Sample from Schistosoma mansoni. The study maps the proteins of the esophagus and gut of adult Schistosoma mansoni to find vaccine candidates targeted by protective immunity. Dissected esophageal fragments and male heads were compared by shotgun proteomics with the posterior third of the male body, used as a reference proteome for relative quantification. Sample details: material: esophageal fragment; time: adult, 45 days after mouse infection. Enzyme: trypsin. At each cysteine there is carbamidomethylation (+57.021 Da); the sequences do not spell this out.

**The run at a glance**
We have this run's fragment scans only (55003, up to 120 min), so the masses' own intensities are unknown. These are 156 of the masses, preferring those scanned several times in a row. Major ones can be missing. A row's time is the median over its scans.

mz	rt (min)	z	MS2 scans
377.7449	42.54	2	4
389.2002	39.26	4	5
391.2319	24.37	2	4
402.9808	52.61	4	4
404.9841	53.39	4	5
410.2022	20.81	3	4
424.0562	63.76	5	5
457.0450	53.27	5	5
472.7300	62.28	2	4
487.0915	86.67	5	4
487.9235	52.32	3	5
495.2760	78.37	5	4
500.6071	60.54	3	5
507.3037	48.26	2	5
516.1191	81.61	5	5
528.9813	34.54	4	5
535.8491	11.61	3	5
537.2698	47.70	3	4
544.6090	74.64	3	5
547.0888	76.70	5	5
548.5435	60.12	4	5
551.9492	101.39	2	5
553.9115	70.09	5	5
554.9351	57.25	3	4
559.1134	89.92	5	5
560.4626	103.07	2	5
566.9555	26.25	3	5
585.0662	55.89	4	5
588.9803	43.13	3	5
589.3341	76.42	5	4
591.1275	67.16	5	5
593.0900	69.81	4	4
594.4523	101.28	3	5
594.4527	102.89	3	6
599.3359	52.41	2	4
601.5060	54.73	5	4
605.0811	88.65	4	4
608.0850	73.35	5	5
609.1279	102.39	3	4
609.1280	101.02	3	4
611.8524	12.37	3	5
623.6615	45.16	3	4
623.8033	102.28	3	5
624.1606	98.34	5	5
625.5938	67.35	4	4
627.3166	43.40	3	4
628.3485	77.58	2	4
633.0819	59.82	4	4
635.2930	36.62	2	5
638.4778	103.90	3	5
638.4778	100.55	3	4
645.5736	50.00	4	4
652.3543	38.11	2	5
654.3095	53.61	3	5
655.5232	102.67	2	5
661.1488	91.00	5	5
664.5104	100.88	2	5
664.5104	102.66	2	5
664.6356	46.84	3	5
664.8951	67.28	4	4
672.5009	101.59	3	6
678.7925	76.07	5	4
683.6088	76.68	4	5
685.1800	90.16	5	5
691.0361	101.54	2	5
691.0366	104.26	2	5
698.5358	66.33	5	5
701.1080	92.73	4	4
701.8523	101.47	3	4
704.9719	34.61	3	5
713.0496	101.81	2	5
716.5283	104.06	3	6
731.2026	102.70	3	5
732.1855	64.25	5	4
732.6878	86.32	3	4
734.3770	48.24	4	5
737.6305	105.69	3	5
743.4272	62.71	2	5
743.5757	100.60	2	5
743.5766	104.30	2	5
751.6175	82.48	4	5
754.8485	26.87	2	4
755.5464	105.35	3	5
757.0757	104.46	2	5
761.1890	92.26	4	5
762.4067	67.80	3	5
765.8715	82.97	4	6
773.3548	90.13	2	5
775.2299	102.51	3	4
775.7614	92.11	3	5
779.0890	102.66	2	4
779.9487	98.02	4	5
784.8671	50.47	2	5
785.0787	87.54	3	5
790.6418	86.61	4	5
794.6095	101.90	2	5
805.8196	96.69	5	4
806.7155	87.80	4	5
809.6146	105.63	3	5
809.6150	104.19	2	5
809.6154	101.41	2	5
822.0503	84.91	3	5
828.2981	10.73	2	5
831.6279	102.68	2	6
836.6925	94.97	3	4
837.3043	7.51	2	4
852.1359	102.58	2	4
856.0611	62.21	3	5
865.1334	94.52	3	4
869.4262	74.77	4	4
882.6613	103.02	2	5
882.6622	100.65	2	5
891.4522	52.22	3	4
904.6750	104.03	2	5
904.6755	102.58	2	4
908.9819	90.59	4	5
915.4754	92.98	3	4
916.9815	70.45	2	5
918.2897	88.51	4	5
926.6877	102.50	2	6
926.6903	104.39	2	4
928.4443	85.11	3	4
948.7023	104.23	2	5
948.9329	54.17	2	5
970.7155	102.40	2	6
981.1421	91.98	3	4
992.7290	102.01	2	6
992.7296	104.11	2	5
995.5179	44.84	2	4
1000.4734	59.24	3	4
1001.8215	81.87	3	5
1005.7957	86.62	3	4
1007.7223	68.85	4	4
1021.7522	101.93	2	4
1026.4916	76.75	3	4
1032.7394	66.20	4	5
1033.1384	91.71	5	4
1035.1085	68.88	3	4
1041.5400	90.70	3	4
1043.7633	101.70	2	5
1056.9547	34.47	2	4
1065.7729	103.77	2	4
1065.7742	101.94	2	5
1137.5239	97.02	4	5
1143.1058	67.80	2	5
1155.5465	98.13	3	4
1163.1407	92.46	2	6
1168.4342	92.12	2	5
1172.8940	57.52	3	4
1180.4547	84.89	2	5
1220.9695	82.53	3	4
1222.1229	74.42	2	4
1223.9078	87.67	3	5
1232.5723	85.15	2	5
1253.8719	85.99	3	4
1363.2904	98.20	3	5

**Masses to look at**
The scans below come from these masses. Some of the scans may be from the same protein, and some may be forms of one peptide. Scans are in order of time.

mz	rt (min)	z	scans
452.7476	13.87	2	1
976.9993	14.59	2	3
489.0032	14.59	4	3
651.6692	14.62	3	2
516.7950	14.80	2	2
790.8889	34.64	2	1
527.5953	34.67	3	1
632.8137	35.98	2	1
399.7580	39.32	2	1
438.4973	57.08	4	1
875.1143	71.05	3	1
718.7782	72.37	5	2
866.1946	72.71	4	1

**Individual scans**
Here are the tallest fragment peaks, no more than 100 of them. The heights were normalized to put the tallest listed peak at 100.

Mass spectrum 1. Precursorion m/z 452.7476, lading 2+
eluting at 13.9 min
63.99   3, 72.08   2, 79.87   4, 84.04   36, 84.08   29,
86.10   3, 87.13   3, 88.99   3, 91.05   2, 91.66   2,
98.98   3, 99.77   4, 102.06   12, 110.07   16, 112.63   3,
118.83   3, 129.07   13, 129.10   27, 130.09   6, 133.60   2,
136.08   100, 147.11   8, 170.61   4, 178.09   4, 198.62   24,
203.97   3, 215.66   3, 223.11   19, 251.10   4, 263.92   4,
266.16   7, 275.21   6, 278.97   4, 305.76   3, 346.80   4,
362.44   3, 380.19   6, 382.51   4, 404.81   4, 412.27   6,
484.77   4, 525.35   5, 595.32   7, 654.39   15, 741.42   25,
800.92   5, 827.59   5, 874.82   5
Ions assigned: imm E-H2O 84.04, imm K-NH3 84.08, imm L/I 86.10, imm E 102.06, imm H 110.07, y1-H2O 129.10, y1-NH3 130.09, imm Y 136.08, y1 147.11, a2 223.11, b2 251.10, int(HK) 266.16, y2 275.21, int(ELH) 380.19, y3 412.27, y4 525.35, y5 654.39, y6 741.42
ID: YSELHKK
Posterior probability: 99%
Close rivals: n/a
Protein: Elongation factor 1-gamma, putative (G4LXB1)

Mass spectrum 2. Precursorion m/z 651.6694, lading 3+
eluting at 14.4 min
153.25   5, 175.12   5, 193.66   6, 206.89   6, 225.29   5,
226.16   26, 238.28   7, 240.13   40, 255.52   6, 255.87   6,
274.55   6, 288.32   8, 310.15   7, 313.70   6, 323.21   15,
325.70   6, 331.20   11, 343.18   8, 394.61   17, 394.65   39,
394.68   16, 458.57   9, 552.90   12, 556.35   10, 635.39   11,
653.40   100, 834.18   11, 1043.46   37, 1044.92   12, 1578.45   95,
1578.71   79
Ions assigned: b2-H2O 240.13, int(KPP) 323.21, y3 331.20, b6++ 343.18, y5 556.35, y6-H2O 635.39, y6 653.40, b9 1043.46
ID: EKPKDSNEDEKPPKPSK
Posterior probability: 90%
Close rivals: n/a
Protein: Elongation factor 1-gamma, putative (G4LXB1)

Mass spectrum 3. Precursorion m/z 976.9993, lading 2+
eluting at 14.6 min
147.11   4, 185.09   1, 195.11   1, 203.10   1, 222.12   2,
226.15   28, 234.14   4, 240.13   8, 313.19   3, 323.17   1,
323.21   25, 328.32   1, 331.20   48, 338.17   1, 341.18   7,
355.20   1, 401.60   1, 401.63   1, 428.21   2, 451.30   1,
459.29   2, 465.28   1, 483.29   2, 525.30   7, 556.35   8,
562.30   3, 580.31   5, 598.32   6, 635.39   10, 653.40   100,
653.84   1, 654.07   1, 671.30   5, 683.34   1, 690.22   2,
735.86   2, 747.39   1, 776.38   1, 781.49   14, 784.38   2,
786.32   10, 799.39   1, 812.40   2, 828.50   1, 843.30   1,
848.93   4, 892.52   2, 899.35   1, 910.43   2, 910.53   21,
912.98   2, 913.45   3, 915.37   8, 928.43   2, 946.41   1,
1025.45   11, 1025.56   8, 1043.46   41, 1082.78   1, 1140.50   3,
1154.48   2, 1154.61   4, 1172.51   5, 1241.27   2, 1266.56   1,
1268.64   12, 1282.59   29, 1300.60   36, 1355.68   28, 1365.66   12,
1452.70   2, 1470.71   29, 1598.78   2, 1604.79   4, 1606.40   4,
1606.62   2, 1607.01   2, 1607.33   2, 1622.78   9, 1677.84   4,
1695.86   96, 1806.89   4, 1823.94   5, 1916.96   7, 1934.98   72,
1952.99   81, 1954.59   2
The same neutral mass as scan 2, at another charge and at about the same time. Shared peaks include scan 2's b9, y3, y5 and y6.
Ions assigned: y1 147.11, int(PS) 185.09, int(PP) 195.11, int(KP) 226.15, y2 234.14, b2-H2O 240.13, y3-H2O 313.19, int(KPP) 323.21, y3 331.20, b3-NH3 338.17, int(PKD) 341.18, b3 355.20, int(PKDS) 428.21, int(KPPK) 451.30, y4 459.29, b4-H2O 465.28, b4 483.29, y5 556.35, b5-H2O 580.31, b5 598.32, y6-H2O 635.39, y6 653.40, int(PKDSNE) 671.30, y13++ 735.86, y7 781.49, b7 799.39, y8-H2O 892.52, b8-H2O 910.43, y8 910.53, b8 928.43, b9-H2O 1025.45, y9 1025.56, b9 1043.46, y10 1154.61, b10 1172.51, y11 1268.64, b11-H2O 1282.59, b11 1300.60, y12 1355.68, y13-H2O 1452.70, y13 1470.71, b14-H2O 1604.79, y15-H2O 1677.84, y15 1695.86, b16 1806.89, y16 1823.94, p 1952.99
ID: EKPKDSNEDEKPPKPSK
Posterior probability: 99%
Close rivals: n/a
Protein: Elongation factor 1-gamma, putative (G4LXB1)

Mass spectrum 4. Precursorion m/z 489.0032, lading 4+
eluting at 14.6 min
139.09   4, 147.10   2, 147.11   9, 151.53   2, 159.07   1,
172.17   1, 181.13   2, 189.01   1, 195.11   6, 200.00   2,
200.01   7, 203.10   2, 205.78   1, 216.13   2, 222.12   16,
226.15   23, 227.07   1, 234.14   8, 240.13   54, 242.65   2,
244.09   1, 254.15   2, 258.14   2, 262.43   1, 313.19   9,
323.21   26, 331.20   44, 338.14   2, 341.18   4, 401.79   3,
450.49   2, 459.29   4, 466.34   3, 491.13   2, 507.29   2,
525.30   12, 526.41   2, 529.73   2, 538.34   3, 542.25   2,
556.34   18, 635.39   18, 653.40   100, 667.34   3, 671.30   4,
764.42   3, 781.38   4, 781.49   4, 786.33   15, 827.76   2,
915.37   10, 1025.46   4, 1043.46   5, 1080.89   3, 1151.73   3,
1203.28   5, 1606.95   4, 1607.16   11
The same neutral mass as scan 3, in a different charge state and at about the same time. The peaks in common include that scan's b9, y1, y2, y3, y4, y5, y6 and y7.
Ions assigned: y1 147.11, int(PP) 195.11, y2-H2O 216.13, int(KP) 226.15, y2 234.14, b2-H2O 240.13, int(NE) 244.09, b2 258.14, y3-H2O 313.19, int(KPP) 323.21, y3 331.20, int(PKD) 341.18, y4 459.29, int(PPKPS) 507.29, y5-H2O 538.34, int(PKDSN) 542.25, y5 556.34, y6-H2O 635.39, y6 653.40, b6-H2O 667.34, int(PKDSNE) 671.30, b7-H2O 781.38, y7 781.49, b9-H2O 1025.46, b9 1043.46
ID: EKPKDSNEDEKPPKPSK
Posterior probability: 99%
Close rivals: n/a
Protein: Elongation factor 1-gamma, putative (G4LXB1)

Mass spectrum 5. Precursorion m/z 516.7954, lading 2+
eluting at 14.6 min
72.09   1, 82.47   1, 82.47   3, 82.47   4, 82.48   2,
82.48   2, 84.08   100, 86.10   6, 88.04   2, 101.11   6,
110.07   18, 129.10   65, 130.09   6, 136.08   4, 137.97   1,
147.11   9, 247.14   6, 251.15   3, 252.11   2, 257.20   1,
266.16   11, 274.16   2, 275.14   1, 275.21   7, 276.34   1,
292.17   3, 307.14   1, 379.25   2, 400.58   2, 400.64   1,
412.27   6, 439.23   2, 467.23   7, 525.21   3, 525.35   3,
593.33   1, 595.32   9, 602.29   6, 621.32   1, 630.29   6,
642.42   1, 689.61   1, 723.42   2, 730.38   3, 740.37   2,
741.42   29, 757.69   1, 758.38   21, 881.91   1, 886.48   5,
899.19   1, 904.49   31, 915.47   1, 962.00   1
Against scan 1, the neutral mass is about 128.10 Da heavier. Recurring here: scan 1's y1, y2, y3, y4 and y6.
Ions assigned: imm K-NH3 84.08, imm L/I 86.10, a1 101.11, imm H 110.07, y1-H2O 129.10, y1-NH3 130.09, imm Y 136.08, y1 147.11, y2-H2O 257.20, b2-H2O 274.16, b2-NH3 275.14, y2 275.21, b2 292.17, int(LHK) 379.25, y3 412.27, int(SELH) 467.23, y4 525.35, a5 593.33, b5 621.32, y6-H2O 723.42, a6 730.38, b6-H2O 740.37, y6 741.42, b6 758.38, b7 886.48, y7 904.49
ID: KYSELHKK
Posterior probability: 99%
Close rivals: n/a
Protein: Elongation factor 1-gamma, putative (G4LXB1)

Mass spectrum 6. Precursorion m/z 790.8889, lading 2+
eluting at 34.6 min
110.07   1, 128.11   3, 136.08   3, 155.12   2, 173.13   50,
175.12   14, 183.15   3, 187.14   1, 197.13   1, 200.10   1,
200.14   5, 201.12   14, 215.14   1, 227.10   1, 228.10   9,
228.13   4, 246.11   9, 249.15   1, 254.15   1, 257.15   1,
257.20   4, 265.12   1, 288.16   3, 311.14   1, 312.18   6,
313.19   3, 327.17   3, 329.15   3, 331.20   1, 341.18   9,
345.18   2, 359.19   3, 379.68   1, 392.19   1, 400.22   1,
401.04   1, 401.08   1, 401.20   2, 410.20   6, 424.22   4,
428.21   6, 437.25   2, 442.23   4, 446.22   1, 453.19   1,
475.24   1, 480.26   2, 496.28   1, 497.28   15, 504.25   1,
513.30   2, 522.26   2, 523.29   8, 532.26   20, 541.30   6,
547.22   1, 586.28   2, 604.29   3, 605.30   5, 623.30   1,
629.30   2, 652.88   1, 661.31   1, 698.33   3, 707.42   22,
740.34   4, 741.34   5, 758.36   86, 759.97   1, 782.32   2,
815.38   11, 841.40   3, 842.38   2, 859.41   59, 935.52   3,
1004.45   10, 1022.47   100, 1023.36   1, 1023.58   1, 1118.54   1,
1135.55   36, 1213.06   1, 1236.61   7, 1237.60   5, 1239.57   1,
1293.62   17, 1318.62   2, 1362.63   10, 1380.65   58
Ions assigned: imm H 110.07, imm Y 136.08, a2 173.13, y1 175.12, int(TL-CO) 187.14, int(TL-H2O) 197.13, b2 201.12, int(TL) 215.14, int(PE) 227.10, int(SGT-H2O) 228.10, int(SGT) 246.11, int(YT) 265.12, b3 288.16, y2 312.18, b4-H2O 327.17, b4 345.18, int(SGTL) 359.19, b5-H2O 428.21, b5 446.22, y3 475.24, y4 532.26, b6-H2O 541.30, y5 661.31, y6-H2O 740.34, y6-NH3 741.34, y6 758.36, y7-H2O 841.40, y7-NH3 842.38, y7 859.41, y8-H2O 1004.45, y8 1022.47, y9 1135.55, y10 1236.61, y11 1293.62, y12-H2O 1362.63, y12 1380.65
ID: TVSGTLYTPEGYHR
Posterior probability: 99%
Close rivals: n/a
Protein: Elongation factor 1-gamma, putative (G4LXB1)

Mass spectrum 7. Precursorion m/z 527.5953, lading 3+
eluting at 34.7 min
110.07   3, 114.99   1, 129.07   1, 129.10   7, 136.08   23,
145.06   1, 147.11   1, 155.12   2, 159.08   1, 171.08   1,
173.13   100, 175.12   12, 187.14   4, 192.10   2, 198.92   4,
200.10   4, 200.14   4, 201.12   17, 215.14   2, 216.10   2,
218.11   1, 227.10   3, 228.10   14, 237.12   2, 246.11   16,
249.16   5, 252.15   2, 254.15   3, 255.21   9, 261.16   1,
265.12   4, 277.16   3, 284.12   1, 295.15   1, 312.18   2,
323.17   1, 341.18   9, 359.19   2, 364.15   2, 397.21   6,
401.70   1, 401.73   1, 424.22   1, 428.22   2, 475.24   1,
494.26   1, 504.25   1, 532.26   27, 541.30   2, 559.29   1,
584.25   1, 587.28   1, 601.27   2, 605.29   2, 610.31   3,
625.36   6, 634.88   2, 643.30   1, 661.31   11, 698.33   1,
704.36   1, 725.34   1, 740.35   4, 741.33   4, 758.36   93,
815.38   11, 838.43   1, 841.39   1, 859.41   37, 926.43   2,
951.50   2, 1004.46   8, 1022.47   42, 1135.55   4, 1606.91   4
The same neutral mass as scan 6, in a different charge state and at about the same time. The peaks in common include that scan's y2, y3, y4, y5, y6, y7, y8 and y9.
Ions assigned: imm H 110.07, imm Y 136.08, int(SG) 145.06, int(GT) 159.08, a2 173.13, y1 175.12, int(TL-CO) 187.14, b2 201.12, int(TL) 215.14, int(PE) 227.10, int(SGT-H2O) 228.10, int(YT-CO) 237.12, int(SGT) 246.11, int(LY-CO) 249.16, int(YT) 265.12, int(LY) 277.16, int(PEG) 284.12, y2-NH3 295.15, y2 312.18, int(SGTL) 359.19, b5-H2O 428.22, y3 475.24, y4 532.26, b6-H2O 541.30, int(PEGYH) 584.25, y5-H2O 643.30, y5 661.31, b7-H2O 704.36, y6-NH3 741.33, y6 758.36, y7-H2O 841.39, y7 859.41, y8-H2O 1004.46, y8 1022.47, y9 1135.55
ID: TVSGTLYTPEGYHR
Posterior probability: 99%
Close rivals: n/a
Protein: Elongation factor 1-gamma, putative (G4LXB1)

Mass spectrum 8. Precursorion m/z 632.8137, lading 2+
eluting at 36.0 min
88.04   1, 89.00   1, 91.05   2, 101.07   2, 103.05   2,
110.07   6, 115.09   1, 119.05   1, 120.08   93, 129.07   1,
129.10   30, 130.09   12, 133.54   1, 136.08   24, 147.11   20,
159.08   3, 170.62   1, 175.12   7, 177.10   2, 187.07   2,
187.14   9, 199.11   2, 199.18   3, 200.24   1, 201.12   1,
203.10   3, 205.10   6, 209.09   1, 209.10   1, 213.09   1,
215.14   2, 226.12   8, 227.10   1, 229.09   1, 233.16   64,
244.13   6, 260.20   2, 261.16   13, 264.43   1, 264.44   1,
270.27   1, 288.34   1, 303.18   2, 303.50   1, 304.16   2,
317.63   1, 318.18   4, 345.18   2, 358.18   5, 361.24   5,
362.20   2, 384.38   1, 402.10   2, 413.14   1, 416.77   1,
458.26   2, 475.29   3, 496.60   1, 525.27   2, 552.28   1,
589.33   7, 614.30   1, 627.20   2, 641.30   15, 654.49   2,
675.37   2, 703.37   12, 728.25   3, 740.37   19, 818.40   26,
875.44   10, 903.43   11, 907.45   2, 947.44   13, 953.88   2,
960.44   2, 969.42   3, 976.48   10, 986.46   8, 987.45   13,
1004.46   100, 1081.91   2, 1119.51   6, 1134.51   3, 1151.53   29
Ions assigned: imm D 88.04, imm F 120.08, y1-H2O 129.10, y1-NH3 130.09, y1 147.11, int(GE-CO) 159.08, int(FG-CO) 177.10, int(GE) 187.07, int(TI-CO) 187.14, int(FG) 205.10, int(TI) 215.14, int(NN) 229.09, a2 233.16, y2 260.20, b2 261.16, b3 318.18, y3 361.24, y4-NH3 458.26, y4 475.29, y5 589.33, y6 703.37, y7 818.40, y8 947.44, y9-H2O 986.46, y9-NH3 987.45, y9 1004.46, y10-NH3 1134.51, y10 1151.53
ID: IFGEDNNNTIK
Posterior probability: 99%
Close rivals: n/a
Protein: Elongation factor 1-gamma, putative (G4LXB1)

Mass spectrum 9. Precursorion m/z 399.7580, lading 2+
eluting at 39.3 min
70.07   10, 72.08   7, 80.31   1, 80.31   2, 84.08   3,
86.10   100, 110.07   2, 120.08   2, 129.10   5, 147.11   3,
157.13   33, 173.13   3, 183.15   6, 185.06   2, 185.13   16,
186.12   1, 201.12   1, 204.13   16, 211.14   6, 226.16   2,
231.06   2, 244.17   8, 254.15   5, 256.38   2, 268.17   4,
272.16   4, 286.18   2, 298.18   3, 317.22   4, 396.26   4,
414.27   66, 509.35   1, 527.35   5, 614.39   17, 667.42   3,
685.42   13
Ions assigned: imm P 70.07, imm K-NH3 84.08, imm L/I 86.10, y1-H2O 129.10, y1 147.11, a2 157.13, int(SL-CO) 173.13, int(LP-CO) 183.15, b2 185.13, y2-H2O 186.12, int(SL) 201.12, y2 204.13, int(LP) 211.14, a3 244.17, b3-H2O 254.15, int(PLG) 268.17, b3 272.16, int(SLP) 298.18, y3 317.22, y4-H2O 396.26, y4 414.27, y5 527.35, y6 614.39, y7-H2O 667.42, y7 685.42
ID: LASLPLGK
Posterior probability: 99%
Close rivals: n/a
Protein: Elongation factor 1-gamma, putative (G4LXB1)

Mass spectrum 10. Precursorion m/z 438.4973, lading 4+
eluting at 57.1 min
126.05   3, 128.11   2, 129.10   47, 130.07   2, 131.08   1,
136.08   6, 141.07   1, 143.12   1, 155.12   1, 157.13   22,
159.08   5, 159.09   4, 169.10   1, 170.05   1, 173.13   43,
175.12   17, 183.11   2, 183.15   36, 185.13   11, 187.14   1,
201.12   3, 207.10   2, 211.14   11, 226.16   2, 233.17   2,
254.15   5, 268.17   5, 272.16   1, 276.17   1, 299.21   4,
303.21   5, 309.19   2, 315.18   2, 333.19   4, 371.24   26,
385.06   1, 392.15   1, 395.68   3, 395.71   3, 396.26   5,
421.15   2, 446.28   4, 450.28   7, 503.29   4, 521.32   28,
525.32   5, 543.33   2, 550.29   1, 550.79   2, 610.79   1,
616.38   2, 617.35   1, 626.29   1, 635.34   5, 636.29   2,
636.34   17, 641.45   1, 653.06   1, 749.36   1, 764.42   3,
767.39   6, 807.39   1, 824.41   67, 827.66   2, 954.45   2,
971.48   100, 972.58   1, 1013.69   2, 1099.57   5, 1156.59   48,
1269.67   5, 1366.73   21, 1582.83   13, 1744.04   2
Compared with scan 9, the neutral mass is about 952.46 Da heavier. The peaks in common include scan 9's b2 and b3. Shifted by that mass: scan 9's y1 to 1099.57 (y9 here), y2 to 1156.59 (y10 here), y3 to 1269.67 (y11 here), y4 to 1366.73 (y12 here).
Ions assigned: int(AS-CO) 131.08, int(AS-H2O) 141.07, a2 157.13, int(AS) 159.08, int(SL-CO) 173.13, y1 175.12, int(SL-H2O) 183.11, int(LP-CO) 183.15, b2 185.13, int(SL) 201.12, int(LP) 211.14, b3-H2O 254.15, int(PLG) 268.17, b3 272.16, int(KF) 276.17, int(LGK) 299.21, y2 303.21, int(GKF) 333.19, int(PLGK) 396.26, int(LGKF) 446.28, y3 450.28, y4 521.32, int(PLGKF) 543.33, y9++ 550.29, y11++ 635.34, y5 636.34, y6 767.39, y7-NH3 807.39, y7 824.41, y8-NH3 954.45, y8 971.48, y9 1099.57, y10 1156.59, y11 1269.67, y12 1366.73
ID: LASLPLGKFGMDAFKR
Posterior probability: 99%
Close rivals: n/a
Protein: Elongation factor 1-gamma, putative (G4LXB1)

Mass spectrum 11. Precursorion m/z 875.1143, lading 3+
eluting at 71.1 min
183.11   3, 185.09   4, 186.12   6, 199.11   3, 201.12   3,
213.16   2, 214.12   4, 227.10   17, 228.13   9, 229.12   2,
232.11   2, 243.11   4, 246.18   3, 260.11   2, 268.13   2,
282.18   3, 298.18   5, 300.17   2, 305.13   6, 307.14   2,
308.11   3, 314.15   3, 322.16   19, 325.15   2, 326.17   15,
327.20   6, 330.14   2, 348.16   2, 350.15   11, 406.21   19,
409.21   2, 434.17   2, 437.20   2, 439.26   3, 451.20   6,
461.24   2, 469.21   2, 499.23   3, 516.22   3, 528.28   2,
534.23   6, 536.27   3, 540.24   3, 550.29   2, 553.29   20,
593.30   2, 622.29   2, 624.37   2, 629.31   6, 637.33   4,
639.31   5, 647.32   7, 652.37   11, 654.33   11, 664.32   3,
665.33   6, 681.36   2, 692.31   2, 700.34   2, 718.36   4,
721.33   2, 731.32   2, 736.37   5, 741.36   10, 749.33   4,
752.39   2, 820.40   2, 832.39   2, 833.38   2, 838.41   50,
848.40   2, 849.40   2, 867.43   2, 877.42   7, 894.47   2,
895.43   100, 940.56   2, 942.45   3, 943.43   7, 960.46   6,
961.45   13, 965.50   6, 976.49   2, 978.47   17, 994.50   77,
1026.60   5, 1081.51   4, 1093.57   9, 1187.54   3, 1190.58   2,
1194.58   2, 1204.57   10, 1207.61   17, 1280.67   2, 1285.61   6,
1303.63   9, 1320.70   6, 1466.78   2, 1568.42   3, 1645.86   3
Ions assigned: int(PS) 185.09, int(NV-CO) 186.12, int(PE-CO) 199.11, int(EV-CO) 201.12, int(VL) 213.16, int(NV) 214.12, int(PE) 227.10, int(LN) 228.13, int(EV) 229.12, int(CV-CO) 232.11, int(NQ) 243.11, y2 246.18, int(CV) 260.11, int(FC) 308.11, int(ANQ) 314.15, a2 322.16, int(PEV) 326.17, int(VLN) 327.20, b2 350.15, y3 406.21, int(PEVL) 439.26, b3 451.20, int(NQPE) 469.21, b4-H2O 534.23, y4 553.29, a5 637.33, b5-H2O 647.32, int(PEVLNV) 652.37, y5 654.33, b5 665.33, int(PSTFCV) 692.31, b6-H2O 718.36, b6 736.37, y6 741.36, y7-H2O 820.40, b7-H2O 832.39, b7-NH3 833.38, y7 838.41, y8-H2O 877.42, y8 895.43, b8-H2O 960.46, b8-NH3 961.45, y9-H2O 976.49, b8 978.47, y9 994.50, y10 1093.57, b10-NH3 1187.54, y11-NH3 1190.58, b10 1204.57, y11 1207.61, b11 1303.63, y12 1320.70, y15 1645.86
ID: WYTTIANQPEVLNVVGPSTFCVK
Posterior probability: 99%
Close rivals: n/a
Protein: Elongation factor 1-gamma, putative (G4LXB1)

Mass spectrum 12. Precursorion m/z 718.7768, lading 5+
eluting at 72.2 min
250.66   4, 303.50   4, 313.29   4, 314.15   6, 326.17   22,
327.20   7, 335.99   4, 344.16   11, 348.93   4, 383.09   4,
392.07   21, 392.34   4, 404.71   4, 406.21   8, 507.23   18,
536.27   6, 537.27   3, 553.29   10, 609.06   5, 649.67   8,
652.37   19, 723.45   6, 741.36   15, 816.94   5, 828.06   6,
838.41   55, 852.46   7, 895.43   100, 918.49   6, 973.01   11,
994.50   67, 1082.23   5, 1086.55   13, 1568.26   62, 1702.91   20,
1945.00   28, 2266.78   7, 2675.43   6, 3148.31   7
Compared with scan 11, this peptide measures about 966.53 Da heavier. Recurring here: that scan's y3, y6, y7, y8 and y9. Moved by the same mass: that scan's b6 to 1702.91 (b14 here), b8 to 1945.00 (b16 here).
Ions assigned: int(ANQ) 314.15, int(PEV) 326.17, int(VLN) 327.20, y3 406.21, int(PEVLNV) 652.37, y6 741.36, y7 838.41, y8 895.43, b16++ 973.01, y9 994.50, b14 1702.91, b16 1945.00
ID: KSYPHVVRWYTTIANQPEVLNVVGPSTFCVK
Posterior probability: 90%
Close rivals: n/a
Protein: Elongation factor 1-gamma, putative (G4LXB1)

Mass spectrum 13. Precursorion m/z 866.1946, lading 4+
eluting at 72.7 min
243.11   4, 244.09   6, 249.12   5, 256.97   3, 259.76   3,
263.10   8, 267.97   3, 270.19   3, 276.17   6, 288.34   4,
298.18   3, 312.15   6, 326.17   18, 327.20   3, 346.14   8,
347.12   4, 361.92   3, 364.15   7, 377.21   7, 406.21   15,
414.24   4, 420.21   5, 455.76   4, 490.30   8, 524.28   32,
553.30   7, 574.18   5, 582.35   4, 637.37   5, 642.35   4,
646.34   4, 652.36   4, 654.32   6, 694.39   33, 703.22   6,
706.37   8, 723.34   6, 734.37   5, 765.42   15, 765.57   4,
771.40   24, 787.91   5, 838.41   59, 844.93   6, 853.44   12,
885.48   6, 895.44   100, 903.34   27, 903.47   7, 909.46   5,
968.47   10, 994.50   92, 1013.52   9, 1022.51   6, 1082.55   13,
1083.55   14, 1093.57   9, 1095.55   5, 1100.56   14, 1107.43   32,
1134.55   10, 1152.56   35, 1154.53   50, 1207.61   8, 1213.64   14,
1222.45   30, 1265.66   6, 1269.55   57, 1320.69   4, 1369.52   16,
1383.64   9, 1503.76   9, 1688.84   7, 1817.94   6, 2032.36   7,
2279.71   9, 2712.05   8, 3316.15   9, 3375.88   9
Against scan 12, this peptide measures about 128.10 Da lighter. The peaks in common include that scan's y3, y7, y8 and y9.
Ions assigned: b4++ 243.11, int(PEV) 326.17, int(VLN) 327.20, y3 406.21, int(PEVLN) 553.30, int(PEVLNV) 652.36, y5 654.32, b13++ 787.91, y7 838.41, b14++ 844.93, y8 895.44, y9 994.50, y10 1093.57, y11 1207.61, y12 1320.69, b12 1503.76, b14 1688.84
ID: SYPHVVRWYTTIANQPEVLNVVGPSTFCVK
Posterior probability: 90%
Close rivals: n/a
Protein: Elongation factor 1-gamma, putative (G4LXB1)
Another precursor seems to contribute: RPSTTVEIESLIDGEDFSETLTR, charge 3, m/z 865.76; its peaks: y2 276.17, y4 490.30, b6 642.35, y6 706.37, b7 771.40, y7 853.44, y8 968.47, b9 1013.52, b10 1100.56, y10 1154.53, b11 1213.64, y11 1269.55

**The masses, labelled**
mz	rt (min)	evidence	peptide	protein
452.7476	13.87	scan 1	YSELHKK	Elongation factor 1-gamma, putative (G4LXB1)
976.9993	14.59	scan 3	EKPKDSNEDEKPPKPSK	Elongation factor 1-gamma, putative (G4LXB1)
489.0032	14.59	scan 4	EKPKDSNEDEKPPKPSK	Elongation factor 1-gamma, putative (G4LXB1)
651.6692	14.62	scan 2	EKPKDSNEDEKPPKPSK	Elongation factor 1-gamma, putative (G4LXB1)
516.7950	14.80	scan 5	KYSELHKK	Elongation factor 1-gamma, putative (G4LXB1)
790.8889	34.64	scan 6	TVSGTLYTPEGYHR	Elongation factor 1-gamma, putative (G4LXB1)
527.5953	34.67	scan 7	TVSGTLYTPEGYHR	Elongation factor 1-gamma, putative (G4LXB1)
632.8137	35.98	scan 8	IFGEDNNNTIK	Elongation factor 1-gamma, putative (G4LXB1)
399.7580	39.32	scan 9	LASLPLGK	Elongation factor 1-gamma, putative (G4LXB1)
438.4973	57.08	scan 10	LASLPLGKFGMDAFKR	Elongation factor 1-gamma, putative (G4LXB1)
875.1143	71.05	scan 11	WYTTIANQPEVLNVVGPSTFCVK	Elongation factor 1-gamma, putative (G4LXB1)
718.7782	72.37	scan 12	KSYPHVVRWYTTIANQPEVLNVVGPSTFCVK	Elongation factor 1-gamma, putative (G4LXB1)
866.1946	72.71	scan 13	SYPHVVRWYTTIANQPEVLNVVGPSTFCVK	Elongation factor 1-gamma, putative (G4LXB1)

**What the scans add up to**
- Scans 1, 2, 3, 4, 5, 6, 7, 8, 9, 10, 11, 12 and 13: 10 peptides of Elongation factor 1-gamma, putative (G4LXB1). These scans cover residues 2-15, 177-207, 215-222, 246-262, 265-280 and 346-356 of its 417 residues.